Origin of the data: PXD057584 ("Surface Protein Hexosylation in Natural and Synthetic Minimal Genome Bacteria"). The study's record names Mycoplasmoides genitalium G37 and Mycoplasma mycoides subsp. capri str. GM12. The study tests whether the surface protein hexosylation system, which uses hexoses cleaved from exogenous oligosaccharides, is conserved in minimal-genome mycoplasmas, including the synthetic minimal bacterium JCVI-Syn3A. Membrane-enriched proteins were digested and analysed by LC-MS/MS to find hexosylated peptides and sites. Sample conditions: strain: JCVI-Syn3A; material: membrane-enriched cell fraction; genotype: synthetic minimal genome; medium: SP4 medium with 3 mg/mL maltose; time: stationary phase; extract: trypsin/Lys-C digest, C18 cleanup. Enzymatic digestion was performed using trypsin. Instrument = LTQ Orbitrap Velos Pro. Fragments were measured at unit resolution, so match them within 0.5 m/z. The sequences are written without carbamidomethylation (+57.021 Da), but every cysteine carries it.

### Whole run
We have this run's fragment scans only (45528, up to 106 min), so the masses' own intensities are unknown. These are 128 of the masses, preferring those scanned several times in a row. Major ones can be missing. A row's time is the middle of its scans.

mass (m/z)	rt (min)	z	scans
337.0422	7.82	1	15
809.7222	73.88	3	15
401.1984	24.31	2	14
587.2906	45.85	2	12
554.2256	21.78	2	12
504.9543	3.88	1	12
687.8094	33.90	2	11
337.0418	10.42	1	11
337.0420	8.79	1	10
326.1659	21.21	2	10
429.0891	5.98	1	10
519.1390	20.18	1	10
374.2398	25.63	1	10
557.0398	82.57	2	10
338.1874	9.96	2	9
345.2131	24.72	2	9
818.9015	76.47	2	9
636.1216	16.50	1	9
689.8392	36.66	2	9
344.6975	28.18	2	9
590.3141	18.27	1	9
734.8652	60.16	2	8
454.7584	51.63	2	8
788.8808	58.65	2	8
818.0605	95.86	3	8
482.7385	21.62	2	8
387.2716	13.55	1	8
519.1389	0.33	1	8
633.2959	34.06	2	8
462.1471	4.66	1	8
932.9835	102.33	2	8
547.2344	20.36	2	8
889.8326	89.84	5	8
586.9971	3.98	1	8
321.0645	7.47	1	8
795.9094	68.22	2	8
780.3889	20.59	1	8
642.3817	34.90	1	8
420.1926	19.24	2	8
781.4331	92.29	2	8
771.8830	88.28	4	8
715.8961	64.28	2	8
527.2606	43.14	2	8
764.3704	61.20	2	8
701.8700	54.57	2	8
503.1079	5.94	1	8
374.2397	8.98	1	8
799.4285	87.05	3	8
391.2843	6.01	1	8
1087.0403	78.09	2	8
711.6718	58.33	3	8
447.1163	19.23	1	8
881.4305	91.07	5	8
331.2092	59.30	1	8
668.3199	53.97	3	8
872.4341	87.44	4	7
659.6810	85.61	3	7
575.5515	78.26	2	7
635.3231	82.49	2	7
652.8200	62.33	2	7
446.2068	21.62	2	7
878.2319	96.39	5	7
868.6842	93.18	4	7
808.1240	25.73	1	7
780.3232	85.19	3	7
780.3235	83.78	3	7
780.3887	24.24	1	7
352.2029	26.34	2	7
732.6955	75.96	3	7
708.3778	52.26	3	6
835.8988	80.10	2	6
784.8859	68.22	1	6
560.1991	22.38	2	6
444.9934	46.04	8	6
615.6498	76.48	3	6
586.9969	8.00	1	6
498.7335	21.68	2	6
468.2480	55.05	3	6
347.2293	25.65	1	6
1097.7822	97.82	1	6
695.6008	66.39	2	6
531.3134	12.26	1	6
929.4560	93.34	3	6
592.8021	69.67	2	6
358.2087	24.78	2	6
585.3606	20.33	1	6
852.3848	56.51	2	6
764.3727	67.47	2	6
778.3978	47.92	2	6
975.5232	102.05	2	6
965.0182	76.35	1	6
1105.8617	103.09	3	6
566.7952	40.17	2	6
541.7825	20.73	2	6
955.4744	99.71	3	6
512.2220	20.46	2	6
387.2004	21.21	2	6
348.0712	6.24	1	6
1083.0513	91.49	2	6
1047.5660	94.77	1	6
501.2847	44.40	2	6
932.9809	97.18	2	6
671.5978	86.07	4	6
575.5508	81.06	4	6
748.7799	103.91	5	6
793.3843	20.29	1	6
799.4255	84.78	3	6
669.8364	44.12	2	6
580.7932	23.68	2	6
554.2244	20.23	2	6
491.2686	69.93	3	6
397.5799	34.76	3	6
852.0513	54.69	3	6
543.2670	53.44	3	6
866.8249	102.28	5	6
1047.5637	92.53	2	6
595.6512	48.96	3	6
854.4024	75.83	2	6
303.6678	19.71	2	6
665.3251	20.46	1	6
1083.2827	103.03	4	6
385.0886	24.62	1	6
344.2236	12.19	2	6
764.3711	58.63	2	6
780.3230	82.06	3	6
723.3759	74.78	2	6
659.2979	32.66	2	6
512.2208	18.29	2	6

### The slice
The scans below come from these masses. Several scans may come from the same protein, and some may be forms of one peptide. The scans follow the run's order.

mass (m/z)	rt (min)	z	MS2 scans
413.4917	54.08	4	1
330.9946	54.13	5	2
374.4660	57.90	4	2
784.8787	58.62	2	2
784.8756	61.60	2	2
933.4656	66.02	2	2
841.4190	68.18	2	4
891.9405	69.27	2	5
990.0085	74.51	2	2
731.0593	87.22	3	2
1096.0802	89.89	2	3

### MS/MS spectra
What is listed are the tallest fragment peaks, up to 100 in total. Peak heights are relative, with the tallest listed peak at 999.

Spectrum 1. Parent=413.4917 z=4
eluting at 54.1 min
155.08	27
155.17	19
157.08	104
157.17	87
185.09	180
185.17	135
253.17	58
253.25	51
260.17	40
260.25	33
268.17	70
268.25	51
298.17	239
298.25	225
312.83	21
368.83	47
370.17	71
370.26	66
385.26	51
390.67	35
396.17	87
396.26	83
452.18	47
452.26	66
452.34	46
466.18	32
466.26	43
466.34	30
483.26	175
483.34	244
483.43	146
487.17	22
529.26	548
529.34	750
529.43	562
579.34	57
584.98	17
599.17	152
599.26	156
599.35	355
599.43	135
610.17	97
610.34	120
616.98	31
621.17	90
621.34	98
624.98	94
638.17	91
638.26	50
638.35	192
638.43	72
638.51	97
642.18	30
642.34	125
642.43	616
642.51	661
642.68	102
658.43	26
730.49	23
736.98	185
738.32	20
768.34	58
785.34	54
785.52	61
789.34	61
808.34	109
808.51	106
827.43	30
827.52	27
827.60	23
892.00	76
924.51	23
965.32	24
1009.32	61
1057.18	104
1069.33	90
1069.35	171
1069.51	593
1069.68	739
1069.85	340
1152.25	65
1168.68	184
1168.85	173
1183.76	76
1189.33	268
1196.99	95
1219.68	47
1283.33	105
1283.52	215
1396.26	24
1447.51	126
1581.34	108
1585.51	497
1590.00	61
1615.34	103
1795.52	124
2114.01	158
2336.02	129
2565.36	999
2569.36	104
Peak identities: {"y6": 730.49, "y7 +P": 827.43, "y9 +NK": 1069.68, "y10 +V": 1168.68, "b3 +RVN": 370.17, "b4 +L": 483.34, "b8-H2O 2+": 452.26}
Proposed peptides:
* RVNLVNKPELGHFK	moderate
Protein: Large ribosomal subunit protein uL3 (rplC, Q6MSM6, Mycoplasma mycoides), if the peptide is right

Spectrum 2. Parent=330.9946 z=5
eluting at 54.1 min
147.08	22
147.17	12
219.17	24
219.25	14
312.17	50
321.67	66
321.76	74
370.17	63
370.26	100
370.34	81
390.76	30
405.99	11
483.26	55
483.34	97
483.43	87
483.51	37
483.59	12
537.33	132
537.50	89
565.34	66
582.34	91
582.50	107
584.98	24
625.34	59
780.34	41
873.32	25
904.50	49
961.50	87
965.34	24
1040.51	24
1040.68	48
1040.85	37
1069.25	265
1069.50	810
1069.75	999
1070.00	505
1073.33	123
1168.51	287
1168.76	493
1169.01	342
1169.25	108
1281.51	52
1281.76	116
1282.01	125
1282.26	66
Peak identities: {"y1 +K": 147.08, "y9": 1069.75, "y10 +V": 1168.76, "y10 2+": 584.98, "y11 +L": 1282.01, "b3 +RVN": 370.26, "b4 +L": 483.34, "b5-NH3": 565.34, "b5 or b10 2+": 582.34}
Proposed peptides:
* RVNLVNKPELGHFK	high
Protein: Large ribosomal subunit protein uL3 (rplC, Q6MSM6, Mycoplasma mycoides)

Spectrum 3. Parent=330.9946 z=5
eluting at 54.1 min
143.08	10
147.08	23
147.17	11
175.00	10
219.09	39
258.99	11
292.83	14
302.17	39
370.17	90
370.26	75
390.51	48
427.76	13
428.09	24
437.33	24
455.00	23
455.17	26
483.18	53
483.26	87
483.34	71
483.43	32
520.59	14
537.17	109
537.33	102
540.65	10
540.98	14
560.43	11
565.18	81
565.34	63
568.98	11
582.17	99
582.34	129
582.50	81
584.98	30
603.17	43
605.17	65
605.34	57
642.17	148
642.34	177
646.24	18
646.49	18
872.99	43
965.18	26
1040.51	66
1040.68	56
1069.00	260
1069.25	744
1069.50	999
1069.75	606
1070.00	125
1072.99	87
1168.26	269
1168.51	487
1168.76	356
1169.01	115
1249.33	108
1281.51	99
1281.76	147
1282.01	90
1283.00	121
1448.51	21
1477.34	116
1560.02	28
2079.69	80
The same precursor as scan 2 and at about the same time. Recurring here: that scan's b3, b4, y1, y9, y10, y10 2+ and y11.
Peak identities: {"y1 +K": 147.08, "y9": 1069.50, "y10 +V": 1168.51, "y10 2+": 584.98, "y10 3+": 390.51, "y11 +L": 1281.76, "y11 3+": 428.09, "b3 +RVN": 370.17, "b4 +L": 483.26, "b5-NH3": 565.18, "a4": 455.17, "b5 or b10 2+": 582.17}
Proposed peptides:
* RVNLVNKPELGHFK	high
Protein: Large ribosomal subunit protein uL3 (rplC, Q6MSM6, Mycoplasma mycoides)

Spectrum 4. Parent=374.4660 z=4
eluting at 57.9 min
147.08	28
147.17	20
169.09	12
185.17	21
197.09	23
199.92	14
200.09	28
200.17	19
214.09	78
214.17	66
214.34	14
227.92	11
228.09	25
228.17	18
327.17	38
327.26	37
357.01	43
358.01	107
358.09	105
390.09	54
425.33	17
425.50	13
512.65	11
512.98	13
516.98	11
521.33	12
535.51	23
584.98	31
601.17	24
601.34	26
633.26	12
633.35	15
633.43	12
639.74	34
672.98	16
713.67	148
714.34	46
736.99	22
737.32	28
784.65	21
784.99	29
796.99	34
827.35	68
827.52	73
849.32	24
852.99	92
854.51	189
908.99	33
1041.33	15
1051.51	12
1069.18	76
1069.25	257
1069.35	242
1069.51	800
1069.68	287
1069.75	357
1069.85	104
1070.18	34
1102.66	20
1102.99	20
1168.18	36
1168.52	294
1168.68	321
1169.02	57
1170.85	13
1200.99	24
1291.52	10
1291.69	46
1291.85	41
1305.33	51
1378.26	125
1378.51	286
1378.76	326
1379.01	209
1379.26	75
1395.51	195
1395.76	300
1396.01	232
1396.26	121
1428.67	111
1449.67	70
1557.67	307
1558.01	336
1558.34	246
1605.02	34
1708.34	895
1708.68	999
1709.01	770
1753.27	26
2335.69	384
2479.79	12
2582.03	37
Against scan 2, this peptide measures about 156.10 Da lighter. The peaks in common include scan 2's y1, y9, y10 and y10 2+. Moved by the same mass: scan 2's b3 to 214.09 (b2 here), b4 to 327.17 (b3 here).
Peak identities: {"y1 +K": 147.08, "y7": 827.52, "y9 +NK": 1069.51, "y9 2+": 535.51, "y10 +V": 1168.68, "y10 2+": 584.98, "y12 +NL": 1395.76, "b2 +VN": 214.09, "b3 +L": 327.17, "y12-NH3": 1378.76, "b2-NH3": 197.09}
Proposed peptides:
* VNLVNKPELGHFK	high
Protein: Large ribosomal subunit protein uL3 (rplC, Q6MSM6, Mycoplasma mycoides)

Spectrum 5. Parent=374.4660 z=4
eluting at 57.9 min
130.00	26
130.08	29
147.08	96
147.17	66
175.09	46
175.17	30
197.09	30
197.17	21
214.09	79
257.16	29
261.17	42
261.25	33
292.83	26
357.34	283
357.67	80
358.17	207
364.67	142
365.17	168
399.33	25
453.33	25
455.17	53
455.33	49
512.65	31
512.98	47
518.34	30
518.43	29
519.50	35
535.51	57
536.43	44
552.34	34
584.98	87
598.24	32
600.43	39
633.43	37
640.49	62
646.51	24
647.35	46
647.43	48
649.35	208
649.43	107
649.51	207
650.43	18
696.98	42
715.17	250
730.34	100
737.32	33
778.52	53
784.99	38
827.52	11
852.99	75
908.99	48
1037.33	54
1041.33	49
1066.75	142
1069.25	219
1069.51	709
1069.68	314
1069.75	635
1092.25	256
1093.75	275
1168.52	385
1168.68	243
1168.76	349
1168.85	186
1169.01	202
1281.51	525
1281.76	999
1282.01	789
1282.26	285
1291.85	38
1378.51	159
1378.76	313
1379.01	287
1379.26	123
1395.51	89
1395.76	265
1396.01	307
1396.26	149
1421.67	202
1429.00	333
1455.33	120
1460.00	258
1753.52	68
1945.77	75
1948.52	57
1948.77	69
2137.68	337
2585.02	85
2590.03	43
The same precursor as scan 4 and at about the same time. Recurring here: scan 4's b2, y1, y7, y9, y9 2+, y10, y10 2+ and y12.
Peak identities: {"y1 +K": 147.08, "y6": 730.34, "y7 +P": 827.52, "y9 +NK": 1069.51, "y9 2+": 535.51, "y10 +V": 1168.52, "y10 2+": 584.98, "y11 +L": 1281.76, "y12 +N": 1396.01, "b2 +VN": 214.09, "y1-NH3": 130.08, "y12-NH3": 1378.76, "b2-NH3": 197.09}
Proposed peptides:
* VNLVNKPELGHFK	high
Protein: Large ribosomal subunit protein uL3 (rplC, Q6MSM6, Mycoplasma mycoides)

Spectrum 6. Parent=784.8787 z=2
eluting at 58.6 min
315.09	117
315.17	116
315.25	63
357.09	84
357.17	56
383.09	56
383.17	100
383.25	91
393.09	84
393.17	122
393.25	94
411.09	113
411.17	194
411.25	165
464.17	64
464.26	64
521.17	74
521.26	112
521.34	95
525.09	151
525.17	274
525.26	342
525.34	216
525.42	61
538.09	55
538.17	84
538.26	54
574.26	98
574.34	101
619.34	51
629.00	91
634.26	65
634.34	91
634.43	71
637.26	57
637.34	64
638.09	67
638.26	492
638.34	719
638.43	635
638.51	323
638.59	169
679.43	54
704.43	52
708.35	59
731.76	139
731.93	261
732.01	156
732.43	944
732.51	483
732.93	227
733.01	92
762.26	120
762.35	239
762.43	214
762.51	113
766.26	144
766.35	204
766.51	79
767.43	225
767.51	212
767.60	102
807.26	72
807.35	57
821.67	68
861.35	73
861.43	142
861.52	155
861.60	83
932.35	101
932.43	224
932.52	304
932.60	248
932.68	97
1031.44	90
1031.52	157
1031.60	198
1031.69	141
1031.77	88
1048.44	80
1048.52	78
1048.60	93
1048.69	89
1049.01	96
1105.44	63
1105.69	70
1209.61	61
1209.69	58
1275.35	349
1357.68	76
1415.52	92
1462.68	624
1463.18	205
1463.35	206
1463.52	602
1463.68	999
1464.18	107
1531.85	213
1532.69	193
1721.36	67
Peak identities: {"y4": 464.26, "y5 +G": 521.26, "y6 +L": 634.34, "y7 +Q": 762.35, "y8 +V": 861.52, "y9 +A": 932.52, "y10 +V": 1031.60, "b5": 538.17, "b6 +V": 637.34, "b7 +A": 708.35, "b8 +V": 807.26, "b10 +QL": 1048.60, "b11 +G": 1105.69, "b4-H2O": 357.09, "b6-H2O": 619.34}
Proposed peptides:
* DSDGYVAVQLGTTDK	high
Protein: Large ribosomal subunit protein uL3 (rplC, Q6MSM6, Mycoplasma mycoides)

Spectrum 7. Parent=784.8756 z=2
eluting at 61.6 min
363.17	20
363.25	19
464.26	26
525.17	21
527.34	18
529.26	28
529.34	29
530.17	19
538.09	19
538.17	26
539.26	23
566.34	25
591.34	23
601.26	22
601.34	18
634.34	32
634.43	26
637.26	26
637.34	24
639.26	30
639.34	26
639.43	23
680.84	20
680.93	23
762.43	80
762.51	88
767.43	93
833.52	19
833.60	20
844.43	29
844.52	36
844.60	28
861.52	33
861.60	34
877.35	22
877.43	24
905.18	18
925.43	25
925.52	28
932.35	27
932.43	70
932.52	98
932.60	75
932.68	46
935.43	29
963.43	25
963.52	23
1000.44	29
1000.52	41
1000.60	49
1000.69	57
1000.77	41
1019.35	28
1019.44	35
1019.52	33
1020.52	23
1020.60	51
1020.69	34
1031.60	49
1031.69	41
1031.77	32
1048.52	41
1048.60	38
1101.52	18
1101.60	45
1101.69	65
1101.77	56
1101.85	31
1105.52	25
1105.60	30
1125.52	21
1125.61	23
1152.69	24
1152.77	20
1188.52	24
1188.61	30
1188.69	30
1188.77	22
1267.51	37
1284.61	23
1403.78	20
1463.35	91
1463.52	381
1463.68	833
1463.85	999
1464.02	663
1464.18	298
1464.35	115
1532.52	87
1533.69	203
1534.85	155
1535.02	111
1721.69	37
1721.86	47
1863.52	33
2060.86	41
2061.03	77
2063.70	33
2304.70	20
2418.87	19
Same precursor as scan 6, but 3 min later. Recurring here: that scan's b10, b11, y4, y6, y7, y8, y9 and y10.
Peak identities: {"y3 +TDK": 363.17, "y4 +T": 464.26, "y6 +LG": 634.34, "y7 +Q": 762.51, "y8 +V": 861.60, "y9 +A": 932.52, "y10 +V": 1031.60, "b5": 538.17, "b6 +V": 637.26, "b9 +AVQ": 935.43, "b10 +L": 1048.52, "b11 +G": 1105.60, "y8-NH3": 844.52, "b12-H2O": 1188.61, "a10": 1020.60}
Proposed peptides:
* DSDGYVAVQLGTTDK	high
Protein: Large ribosomal subunit protein uL3 (rplC, Q6MSM6, Mycoplasma mycoides)

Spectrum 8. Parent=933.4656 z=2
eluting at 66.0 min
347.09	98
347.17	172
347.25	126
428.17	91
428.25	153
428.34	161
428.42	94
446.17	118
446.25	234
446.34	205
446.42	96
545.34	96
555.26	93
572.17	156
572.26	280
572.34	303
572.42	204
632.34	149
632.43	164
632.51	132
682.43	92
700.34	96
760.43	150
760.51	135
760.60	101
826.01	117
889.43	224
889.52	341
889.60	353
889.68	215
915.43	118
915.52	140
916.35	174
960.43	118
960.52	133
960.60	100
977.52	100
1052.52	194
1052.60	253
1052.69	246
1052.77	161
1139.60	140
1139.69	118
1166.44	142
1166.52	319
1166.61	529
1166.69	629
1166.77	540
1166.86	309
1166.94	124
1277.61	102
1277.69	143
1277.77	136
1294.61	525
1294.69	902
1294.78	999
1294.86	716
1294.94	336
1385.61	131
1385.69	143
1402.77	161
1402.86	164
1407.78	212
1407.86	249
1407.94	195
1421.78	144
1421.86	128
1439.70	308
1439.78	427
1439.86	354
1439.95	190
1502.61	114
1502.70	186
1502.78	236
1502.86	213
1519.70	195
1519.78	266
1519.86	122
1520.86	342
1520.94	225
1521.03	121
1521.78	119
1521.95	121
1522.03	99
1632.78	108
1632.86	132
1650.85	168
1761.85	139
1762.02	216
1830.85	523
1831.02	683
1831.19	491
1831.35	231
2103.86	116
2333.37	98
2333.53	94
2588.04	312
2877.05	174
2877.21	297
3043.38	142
Peak identities: {"y3 +LSK": 347.17, "y4 +V": 446.25, "y5 +V": 545.34, "y6 +S": 632.43, "y7 +Q": 760.43, "y8 +E": 889.60, "y9 +Y": 1052.60, "y10 +N": 1166.69, "y11 +Q": 1294.78, "y12 +I": 1407.86, "y14 +EN": 1650.85, "y14 2+": 826.01, "b5": 572.34, "b6 +Q": 700.34, "b8 +NY": 977.52, "b13": 1519.78, "b14 +L": 1632.86, "y4-H2O": 428.34, "y11-NH3": 1277.69, "b5-NH3": 555.26, "b6-H2O": 682.43, "b8-NH3": 960.52, "b12-H2O": 1402.77, "b13-NH3": 1502.78}
Proposed peptides:
* NTENIQNYEQSVVLSK	very high
Protein: Small ribosomal subunit protein bS6 (rpsF, Q6MUK4, Mycoplasma mycoides)

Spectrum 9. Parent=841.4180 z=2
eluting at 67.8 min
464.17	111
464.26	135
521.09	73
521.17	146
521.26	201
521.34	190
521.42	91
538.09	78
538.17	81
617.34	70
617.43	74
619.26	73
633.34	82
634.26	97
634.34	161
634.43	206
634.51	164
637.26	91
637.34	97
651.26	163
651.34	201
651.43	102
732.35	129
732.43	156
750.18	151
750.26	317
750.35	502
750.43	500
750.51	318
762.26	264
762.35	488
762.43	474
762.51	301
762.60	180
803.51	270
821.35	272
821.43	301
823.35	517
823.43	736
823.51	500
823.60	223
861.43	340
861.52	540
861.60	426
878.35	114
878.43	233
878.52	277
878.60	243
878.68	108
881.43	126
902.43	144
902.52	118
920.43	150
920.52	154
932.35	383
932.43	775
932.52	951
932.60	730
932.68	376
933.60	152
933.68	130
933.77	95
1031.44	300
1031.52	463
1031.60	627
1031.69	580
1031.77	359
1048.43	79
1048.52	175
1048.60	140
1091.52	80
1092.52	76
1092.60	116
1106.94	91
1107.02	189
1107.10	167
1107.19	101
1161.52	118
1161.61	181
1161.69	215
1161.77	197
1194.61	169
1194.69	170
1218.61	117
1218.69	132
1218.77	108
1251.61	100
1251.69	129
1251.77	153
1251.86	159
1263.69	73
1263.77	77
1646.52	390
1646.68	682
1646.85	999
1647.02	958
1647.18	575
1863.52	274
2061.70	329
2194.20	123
Against scan 6, the neutral mass is about 113.08 Da heavier. Recurring here: scan 6's y4, y5, y6, y7, y8, y9 and y10. Moved by the same mass: that scan's b5 to 651.34 (b6 here), b6 to 750.35 (b7 here), b7 to 821.43 (b8 here), b8 to 920.52 (b9 here), b10 to 1161.69 (b11 here).
Peak identities: {"y4": 464.26, "y5 +G": 521.26, "y6 +L": 634.43, "y7 +Q": 762.35, "y8 +V": 861.52, "y9 +A": 932.52, "y10 +V": 1031.60, "y11 +Y": 1194.69, "y12 +G": 1251.86, "b6": 651.34, "b7 +V": 750.35, "b8 +A": 821.43, "b9 +V": 920.52, "b10 +Q": 1048.52, "b11 +L": 1161.69, "b12 +G": 1218.69, "b6-H2O": 633.34, "b7-H2O": 732.43, "b8-H2O": 803.51, "b9-H2O": 902.43}
Proposed peptides:
* IDSDGYVAVQLGTTDK	very high
Protein: Large ribosomal subunit protein uL3 (rplC, Q6MSM6, Mycoplasma mycoides)

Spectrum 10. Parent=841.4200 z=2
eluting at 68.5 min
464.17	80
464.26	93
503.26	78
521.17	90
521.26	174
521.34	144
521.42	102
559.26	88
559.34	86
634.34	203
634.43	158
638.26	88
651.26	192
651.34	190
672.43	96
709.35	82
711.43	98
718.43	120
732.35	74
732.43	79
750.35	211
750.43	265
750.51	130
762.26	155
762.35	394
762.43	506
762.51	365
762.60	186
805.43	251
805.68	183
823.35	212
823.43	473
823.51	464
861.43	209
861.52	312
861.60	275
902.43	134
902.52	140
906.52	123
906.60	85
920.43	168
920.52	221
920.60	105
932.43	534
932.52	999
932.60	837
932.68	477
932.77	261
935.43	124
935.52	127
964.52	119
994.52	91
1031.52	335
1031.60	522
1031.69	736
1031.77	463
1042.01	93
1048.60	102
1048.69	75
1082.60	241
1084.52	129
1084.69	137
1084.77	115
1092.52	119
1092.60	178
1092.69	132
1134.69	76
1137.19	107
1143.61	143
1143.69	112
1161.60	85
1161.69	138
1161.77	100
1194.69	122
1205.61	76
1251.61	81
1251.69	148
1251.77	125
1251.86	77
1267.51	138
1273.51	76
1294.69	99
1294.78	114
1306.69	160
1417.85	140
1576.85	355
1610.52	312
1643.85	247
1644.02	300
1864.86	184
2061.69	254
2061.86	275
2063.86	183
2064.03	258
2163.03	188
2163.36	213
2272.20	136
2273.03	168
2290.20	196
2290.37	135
Same precursor as scan 9. Recurring here: that scan's y5, y6, y7, y8, y9, y10, y11 and y12.
Peak identities: {"y4": 464.26, "y5 +G": 521.26, "y6 +L": 634.34, "y7 +Q": 762.43, "y8 +V": 861.52, "y9 +A": 932.52, "y10 +V": 1031.69, "y11 +Y": 1194.69, "y12 +G": 1251.69, "b6": 651.26, "b7 +V": 750.43, "b9 +AV": 920.52, "b10 +Q": 1048.60, "b11 +L": 1161.69, "y5-H2O": 503.26, "b7-H2O": 732.43, "b9-H2O": 902.52, "b11-H2O": 1143.61}
Proposed peptides:
* IDSDGYVAVQLGTTDK	very high
Protein: Large ribosomal subunit protein uL3 (rplC, Q6MSM6, Mycoplasma mycoides)

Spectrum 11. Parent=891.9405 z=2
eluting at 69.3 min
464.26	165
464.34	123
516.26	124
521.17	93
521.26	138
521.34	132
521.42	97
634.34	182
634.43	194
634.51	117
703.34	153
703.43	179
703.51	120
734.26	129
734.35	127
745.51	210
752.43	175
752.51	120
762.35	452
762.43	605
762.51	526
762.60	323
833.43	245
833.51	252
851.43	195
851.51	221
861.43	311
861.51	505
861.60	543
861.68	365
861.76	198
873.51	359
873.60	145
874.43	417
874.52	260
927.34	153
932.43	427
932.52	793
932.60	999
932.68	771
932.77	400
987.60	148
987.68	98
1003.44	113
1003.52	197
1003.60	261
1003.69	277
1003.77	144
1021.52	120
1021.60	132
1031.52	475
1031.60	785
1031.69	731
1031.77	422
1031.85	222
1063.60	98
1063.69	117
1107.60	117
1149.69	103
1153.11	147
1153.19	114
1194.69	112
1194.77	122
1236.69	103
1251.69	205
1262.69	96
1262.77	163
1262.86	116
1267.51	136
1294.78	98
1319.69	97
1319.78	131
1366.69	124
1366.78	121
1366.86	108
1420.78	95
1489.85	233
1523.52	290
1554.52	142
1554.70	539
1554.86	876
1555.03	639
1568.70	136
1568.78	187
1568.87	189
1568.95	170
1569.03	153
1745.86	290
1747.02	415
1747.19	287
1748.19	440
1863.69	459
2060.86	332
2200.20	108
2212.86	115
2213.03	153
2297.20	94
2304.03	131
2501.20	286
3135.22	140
Compared with scan 10, the neutral mass is about 101.04 Da heavier. Shared peaks include scan 10's y5, y6, y7, y8, y9, y10, y11 and y12. Moved by the same mass: scan 10's b6 to 752.43 (b7 here), b7 to 851.51 (b8 here), b9 to 1021.60 (b10 here), b10 to 1149.69 (b11 here), b11 to 1262.77 (b12 here).
Peak identities: {"y4": 464.26, "y5 +G": 521.26, "y6 +L": 634.43, "y7 +Q": 762.43, "y8 +V": 861.60, "y9 +A": 932.60, "y10 +V": 1031.60, "y10 2+": 516.26, "y11 +Y": 1194.77, "y12 +G": 1251.69, "y13 +D": 1366.69, "y15 +DS": 1568.87, "b7": 752.43, "b8 +V": 851.51, "b10 +AV": 1021.60, "b11 +Q": 1149.69, "b12 +L": 1262.77, "b13 +G": 1319.78, "b14 +T": 1420.78, "y7-NH3": 745.51, "b7-H2O": 734.26, "b8-H2O": 833.51, "b10-H2O": 1003.69}
Proposed peptides:
* TIDSDGYVAVQLGTTDK	very high
Protein: Large ribosomal subunit protein uL3 (rplC, Q6MSM6, Mycoplasma mycoides)

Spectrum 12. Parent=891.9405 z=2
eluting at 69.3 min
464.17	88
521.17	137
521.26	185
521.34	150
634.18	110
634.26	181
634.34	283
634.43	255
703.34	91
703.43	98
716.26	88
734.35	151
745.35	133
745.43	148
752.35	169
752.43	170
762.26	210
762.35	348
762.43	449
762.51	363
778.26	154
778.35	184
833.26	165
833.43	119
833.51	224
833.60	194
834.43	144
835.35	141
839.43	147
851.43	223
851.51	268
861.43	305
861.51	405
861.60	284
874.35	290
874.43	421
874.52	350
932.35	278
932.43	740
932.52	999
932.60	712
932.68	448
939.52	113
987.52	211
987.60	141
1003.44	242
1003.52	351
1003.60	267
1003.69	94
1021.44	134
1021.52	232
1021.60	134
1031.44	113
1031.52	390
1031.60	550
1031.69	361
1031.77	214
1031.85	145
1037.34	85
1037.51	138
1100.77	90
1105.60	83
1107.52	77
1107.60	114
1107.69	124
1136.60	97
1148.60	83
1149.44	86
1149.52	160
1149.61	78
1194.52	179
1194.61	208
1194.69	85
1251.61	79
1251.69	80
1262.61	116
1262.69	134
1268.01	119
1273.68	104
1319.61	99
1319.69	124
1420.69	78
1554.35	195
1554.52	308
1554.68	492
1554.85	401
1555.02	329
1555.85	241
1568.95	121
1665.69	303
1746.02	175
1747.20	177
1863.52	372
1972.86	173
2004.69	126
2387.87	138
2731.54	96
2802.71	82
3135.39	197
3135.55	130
The same precursor as scan 11 and at about the same time. Recurring here: that scan's y6, y7, y8, y9, y10, y11, y12 and y15.
Peak identities: {"y4": 464.17, "y5 +G": 521.26, "y6 +L": 634.34, "y7 +Q": 762.43, "y8 +V": 861.51, "y9 +A": 932.52, "y10 +V": 1031.60, "y11 +Y": 1194.61, "y12 +G": 1251.69, "y15 +DSD": 1568.95, "b7": 752.43, "b8 +V": 851.51, "b10 +AV": 1021.52, "b11 +Q": 1149.52, "b12 +L": 1262.69, "b13 +G": 1319.69, "b14 +T": 1420.69, "y7-NH3": 745.43, "b7-H2O": 734.35, "b8-H2O": 833.51, "b10-H2O": 1003.52}
Proposed peptides:
* TIDSDGYVAVQLGTTDK	very high
Protein: Large ribosomal subunit protein uL3 (rplC, Q6MSM6, Mycoplasma mycoides)

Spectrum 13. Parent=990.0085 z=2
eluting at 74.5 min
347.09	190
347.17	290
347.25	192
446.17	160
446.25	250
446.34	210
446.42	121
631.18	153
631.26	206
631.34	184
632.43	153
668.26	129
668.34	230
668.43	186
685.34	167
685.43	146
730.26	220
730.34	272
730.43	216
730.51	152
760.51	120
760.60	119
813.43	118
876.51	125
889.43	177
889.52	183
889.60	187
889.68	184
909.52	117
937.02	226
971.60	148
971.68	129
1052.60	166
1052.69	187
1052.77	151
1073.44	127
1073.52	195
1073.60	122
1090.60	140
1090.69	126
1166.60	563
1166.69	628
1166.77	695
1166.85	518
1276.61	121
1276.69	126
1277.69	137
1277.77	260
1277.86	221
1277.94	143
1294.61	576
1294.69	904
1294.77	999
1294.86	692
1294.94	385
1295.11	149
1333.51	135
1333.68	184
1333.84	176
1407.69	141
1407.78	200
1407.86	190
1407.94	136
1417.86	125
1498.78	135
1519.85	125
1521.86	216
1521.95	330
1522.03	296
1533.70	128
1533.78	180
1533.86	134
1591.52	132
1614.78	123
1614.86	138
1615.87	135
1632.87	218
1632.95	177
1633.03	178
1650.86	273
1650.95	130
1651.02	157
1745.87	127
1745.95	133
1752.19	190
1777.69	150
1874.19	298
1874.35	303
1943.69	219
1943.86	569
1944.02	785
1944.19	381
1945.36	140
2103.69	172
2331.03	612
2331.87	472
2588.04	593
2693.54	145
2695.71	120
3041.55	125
Relative to scan 8, the neutral mass is about 113.09 Da heavier. Shared peaks include that scan's y4, y7, y8, y9, y10, y11, y12 and y14. Moved by the same mass: scan 8's b5 to 685.34 (b6 here), b6 to 813.43 (b7 here), b8 to 1090.60 (b9 here), b13 to 1632.87 (b14 here), b14 to 1745.95 (b15 here).
Peak identities: {"y3 +LSK": 347.17, "y4 +V": 446.25, "y7 +QSV": 760.51, "y8 +E": 889.60, "y9 +Y": 1052.69, "y10 +N": 1166.77, "y11 +Q": 1294.77, "y12 +I": 1407.78, "y13 +N": 1521.95, "y14 +E": 1650.86, "y15 +T": 1752.19, "y15 2+": 876.51, "b6": 685.34, "b7 +Q": 813.43, "b9 +NY": 1090.60, "b13": 1533.78, "b14 +V": 1632.87, "b15 +L": 1745.95, "y11-H2O": 1276.69, "y11-NH3": 1277.77, "b6-NH3": 668.34, "b8-H2O": 909.52, "b9-NH3": 1073.52, "b12-NH3": 1417.86, "b14-H2O": 1614.86}
Proposed peptides:
* LNTENIQNYEQSVVLSK	very high
Protein: Small ribosomal subunit protein bS6 (rpsF, Q6MUK4, Mycoplasma mycoides)

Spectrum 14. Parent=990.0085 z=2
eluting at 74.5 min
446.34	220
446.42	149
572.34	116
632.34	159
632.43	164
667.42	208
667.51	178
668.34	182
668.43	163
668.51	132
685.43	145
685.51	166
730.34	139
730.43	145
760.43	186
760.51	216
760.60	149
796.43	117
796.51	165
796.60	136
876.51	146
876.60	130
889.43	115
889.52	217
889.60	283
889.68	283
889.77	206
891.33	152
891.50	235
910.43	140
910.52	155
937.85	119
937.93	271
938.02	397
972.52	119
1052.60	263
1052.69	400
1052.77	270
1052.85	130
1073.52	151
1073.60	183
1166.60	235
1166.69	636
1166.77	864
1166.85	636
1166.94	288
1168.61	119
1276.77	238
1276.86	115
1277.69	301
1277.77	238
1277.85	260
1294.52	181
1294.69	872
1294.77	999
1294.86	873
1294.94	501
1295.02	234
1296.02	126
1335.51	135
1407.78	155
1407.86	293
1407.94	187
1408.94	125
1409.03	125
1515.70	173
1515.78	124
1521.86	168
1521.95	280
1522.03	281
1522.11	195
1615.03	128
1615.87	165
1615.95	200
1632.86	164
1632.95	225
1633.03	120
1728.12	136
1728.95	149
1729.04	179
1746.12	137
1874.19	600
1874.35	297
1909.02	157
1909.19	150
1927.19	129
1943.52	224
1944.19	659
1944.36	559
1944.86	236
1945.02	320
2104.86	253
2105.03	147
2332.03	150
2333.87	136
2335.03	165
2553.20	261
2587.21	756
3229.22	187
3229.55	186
Same precursor as scan 13 and at about the same time. Shared peaks include that scan's y7, y8, y9, y10, y11, y12, y13 and y15 2+.
Peak identities: {"y4": 446.34, "y6 +SV": 632.43, "y7 +Q": 760.51, "y8 +E": 889.68, "y9 +Y": 1052.69, "y10 +N": 1166.77, "y11 +Q": 1294.77, "y12 +I": 1407.86, "y13 +N": 1522.03, "y15 2+ +TE": 876.51, "b5": 572.34, "b6 +I": 685.51, "b14": 1632.95, "b15 +L": 1746.12, "y11-H2O": 1276.77, "y11-NH3": 1277.69, "b6-H2O": 667.42, "b7-NH3": 796.51, "b8-NH3": 910.52, "b9-NH3": 1073.60, "b13-H2O": 1515.78, "b14-H2O": 1615.03, "b14-NH3": 1615.95, "b15-H2O": 1728.12, "b15-NH3": 1729.04}
Proposed peptides:
* LNTENIQNYEQSVVLSK	very high
Protein: Small ribosomal subunit protein bS6 (rpsF, Q6MUK4, Mycoplasma mycoides)

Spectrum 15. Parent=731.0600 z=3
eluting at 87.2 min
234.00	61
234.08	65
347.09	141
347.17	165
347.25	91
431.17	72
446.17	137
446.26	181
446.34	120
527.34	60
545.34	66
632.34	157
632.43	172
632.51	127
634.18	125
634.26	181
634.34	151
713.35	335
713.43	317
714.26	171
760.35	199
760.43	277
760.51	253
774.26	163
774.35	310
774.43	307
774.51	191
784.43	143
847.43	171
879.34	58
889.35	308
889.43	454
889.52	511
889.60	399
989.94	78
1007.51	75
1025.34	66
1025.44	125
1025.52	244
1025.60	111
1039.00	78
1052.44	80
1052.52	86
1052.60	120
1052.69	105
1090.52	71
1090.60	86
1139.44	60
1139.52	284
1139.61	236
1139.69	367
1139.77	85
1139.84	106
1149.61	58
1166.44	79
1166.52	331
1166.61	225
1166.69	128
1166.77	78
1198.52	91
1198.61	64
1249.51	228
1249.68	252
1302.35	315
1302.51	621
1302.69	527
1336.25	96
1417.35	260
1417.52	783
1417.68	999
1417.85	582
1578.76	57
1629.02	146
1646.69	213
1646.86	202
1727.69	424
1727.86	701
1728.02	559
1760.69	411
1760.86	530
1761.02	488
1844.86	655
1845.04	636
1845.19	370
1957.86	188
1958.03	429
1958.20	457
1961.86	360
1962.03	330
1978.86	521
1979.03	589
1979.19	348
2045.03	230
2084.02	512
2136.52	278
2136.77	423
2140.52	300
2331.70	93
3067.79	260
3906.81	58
Relative to scan 13, this peptide measures about 212.16 Da heavier. Recurring here: that scan's y3, y4, y7, y8, y9 and y10. Shifted by that mass: that scan's b7 to 1025.52 (b9 here), b9 to 1302.51 (b11 here), b14 to 1844.86 (b16 here), b15 to 1958.20 (b17 here).
Peak identities: {"y2 +SK": 234.08, "y3 +L": 347.17, "y4 +V": 446.26, "y5 +V": 545.34, "y6 +S": 632.43, "y7 +Q": 760.43, "y8 +E": 889.52, "y9 +Y": 1052.60, "y10 +N": 1166.52, "y17": 1979.03, "y17 2+": 989.94, "b7": 784.43, "b9 +IQ": 1025.52, "b10 +N": 1139.69, "b11 +Y": 1302.51, "b14 +EQS": 1646.69, "b16 +VV": 1844.86, "b17 +L": 1958.20, "b18 +S": 2045.03, "y10-NH3": 1149.61, "b8-H2O": 879.34, "b9-H2O": 1007.51, "b15-H2O": 1727.86}
Proposed peptides:
* LVLNTENIQNYEQSVVLSK	very high
Protein: Small ribosomal subunit protein bS6 (rpsF, Q6MUK4, Mycoplasma mycoides)

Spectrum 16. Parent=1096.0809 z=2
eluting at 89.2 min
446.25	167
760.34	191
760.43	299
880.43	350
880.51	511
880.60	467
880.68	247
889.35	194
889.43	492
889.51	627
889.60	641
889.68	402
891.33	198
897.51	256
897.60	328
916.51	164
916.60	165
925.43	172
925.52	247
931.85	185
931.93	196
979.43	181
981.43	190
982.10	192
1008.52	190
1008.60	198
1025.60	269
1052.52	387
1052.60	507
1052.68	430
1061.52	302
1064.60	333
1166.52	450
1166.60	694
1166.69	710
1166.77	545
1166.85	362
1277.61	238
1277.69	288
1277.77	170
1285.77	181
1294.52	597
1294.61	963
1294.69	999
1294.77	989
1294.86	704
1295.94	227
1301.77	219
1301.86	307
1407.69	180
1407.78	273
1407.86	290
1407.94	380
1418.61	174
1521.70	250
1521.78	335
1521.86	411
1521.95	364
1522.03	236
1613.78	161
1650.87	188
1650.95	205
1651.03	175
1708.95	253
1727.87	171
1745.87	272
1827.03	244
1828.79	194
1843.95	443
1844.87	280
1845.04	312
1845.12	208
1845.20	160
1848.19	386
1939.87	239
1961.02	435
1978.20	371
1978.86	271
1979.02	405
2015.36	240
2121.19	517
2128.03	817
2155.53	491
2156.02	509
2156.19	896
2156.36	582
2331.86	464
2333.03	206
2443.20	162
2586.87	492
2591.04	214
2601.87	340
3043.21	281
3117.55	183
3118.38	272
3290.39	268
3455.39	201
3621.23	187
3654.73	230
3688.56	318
The same neutral mass as scan 15, at another charge, but 2 min later. Recurring here: that scan's b9, b16, y4, y7, y8, y9, y10 and y17.
Peak identities: {"y4": 446.25, "y7 +QSV": 760.43, "y8 +E": 889.60, "y9 +Y": 1052.60, "y10 +N": 1166.69, "y11 +Q": 1294.69, "y12 +I": 1407.94, "y13 +N": 1521.86, "y14 +E": 1650.95, "y17 +LNT": 1979.02, "b8": 897.60, "b9 +Q": 1025.60, "b15": 1745.87, "b16 +V": 1845.20, "y11-NH3": 1277.69, "b8-NH3": 880.51, "b9-NH3": 1008.60, "b11-NH3": 1285.77, "b15-H2O": 1727.87, "b16-H2O": 1827.03, "b17-H2O": 1939.87}
Proposed peptides:
* LVLNTENIQNYEQSVVLSK	very high
Protein: Small ribosomal subunit protein bS6 (rpsF, Q6MUK4, Mycoplasma mycoides)

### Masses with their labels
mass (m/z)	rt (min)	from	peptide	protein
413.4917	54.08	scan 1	RVNLVNKPELGHFK (uncertain)	rplC, if the peptide is right
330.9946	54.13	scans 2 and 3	RVNLVNKPELGHFK	rplC
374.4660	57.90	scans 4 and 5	VNLVNKPELGHFK	rplC
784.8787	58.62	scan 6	DSDGYVAVQLGTTDK	rplC
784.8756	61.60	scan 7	DSDGYVAVQLGTTDK	rplC
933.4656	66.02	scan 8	NTENIQNYEQSVVLSK	rpsF
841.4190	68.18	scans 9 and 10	IDSDGYVAVQLGTTDK	rplC
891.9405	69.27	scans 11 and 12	TIDSDGYVAVQLGTTDK	rplC
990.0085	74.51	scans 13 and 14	LNTENIQNYEQSVVLSK	rpsF
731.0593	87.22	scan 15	LVLNTENIQNYEQSVVLSK	rpsF
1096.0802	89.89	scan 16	LVLNTENIQNYEQSVVLSK	rpsF

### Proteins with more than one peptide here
- Scans 2, 3, 4, 5, 6, 7, 9, 10, 11 and 12: 5 peptides of Large ribosomal subunit protein uL3 (rplC, Q6MSM6, Mycoplasma mycoides). These scans cover residues 39-69 of its 223 residues. Scan 1 may belong here too.
- Scans 8, 13, 14, 15 and 16: 3 peptides of Small ribosomal subunit protein bS6 (rpsF, Q6MUK4, Mycoplasma mycoides). These scans cover residues 87-105 of its 137 residues.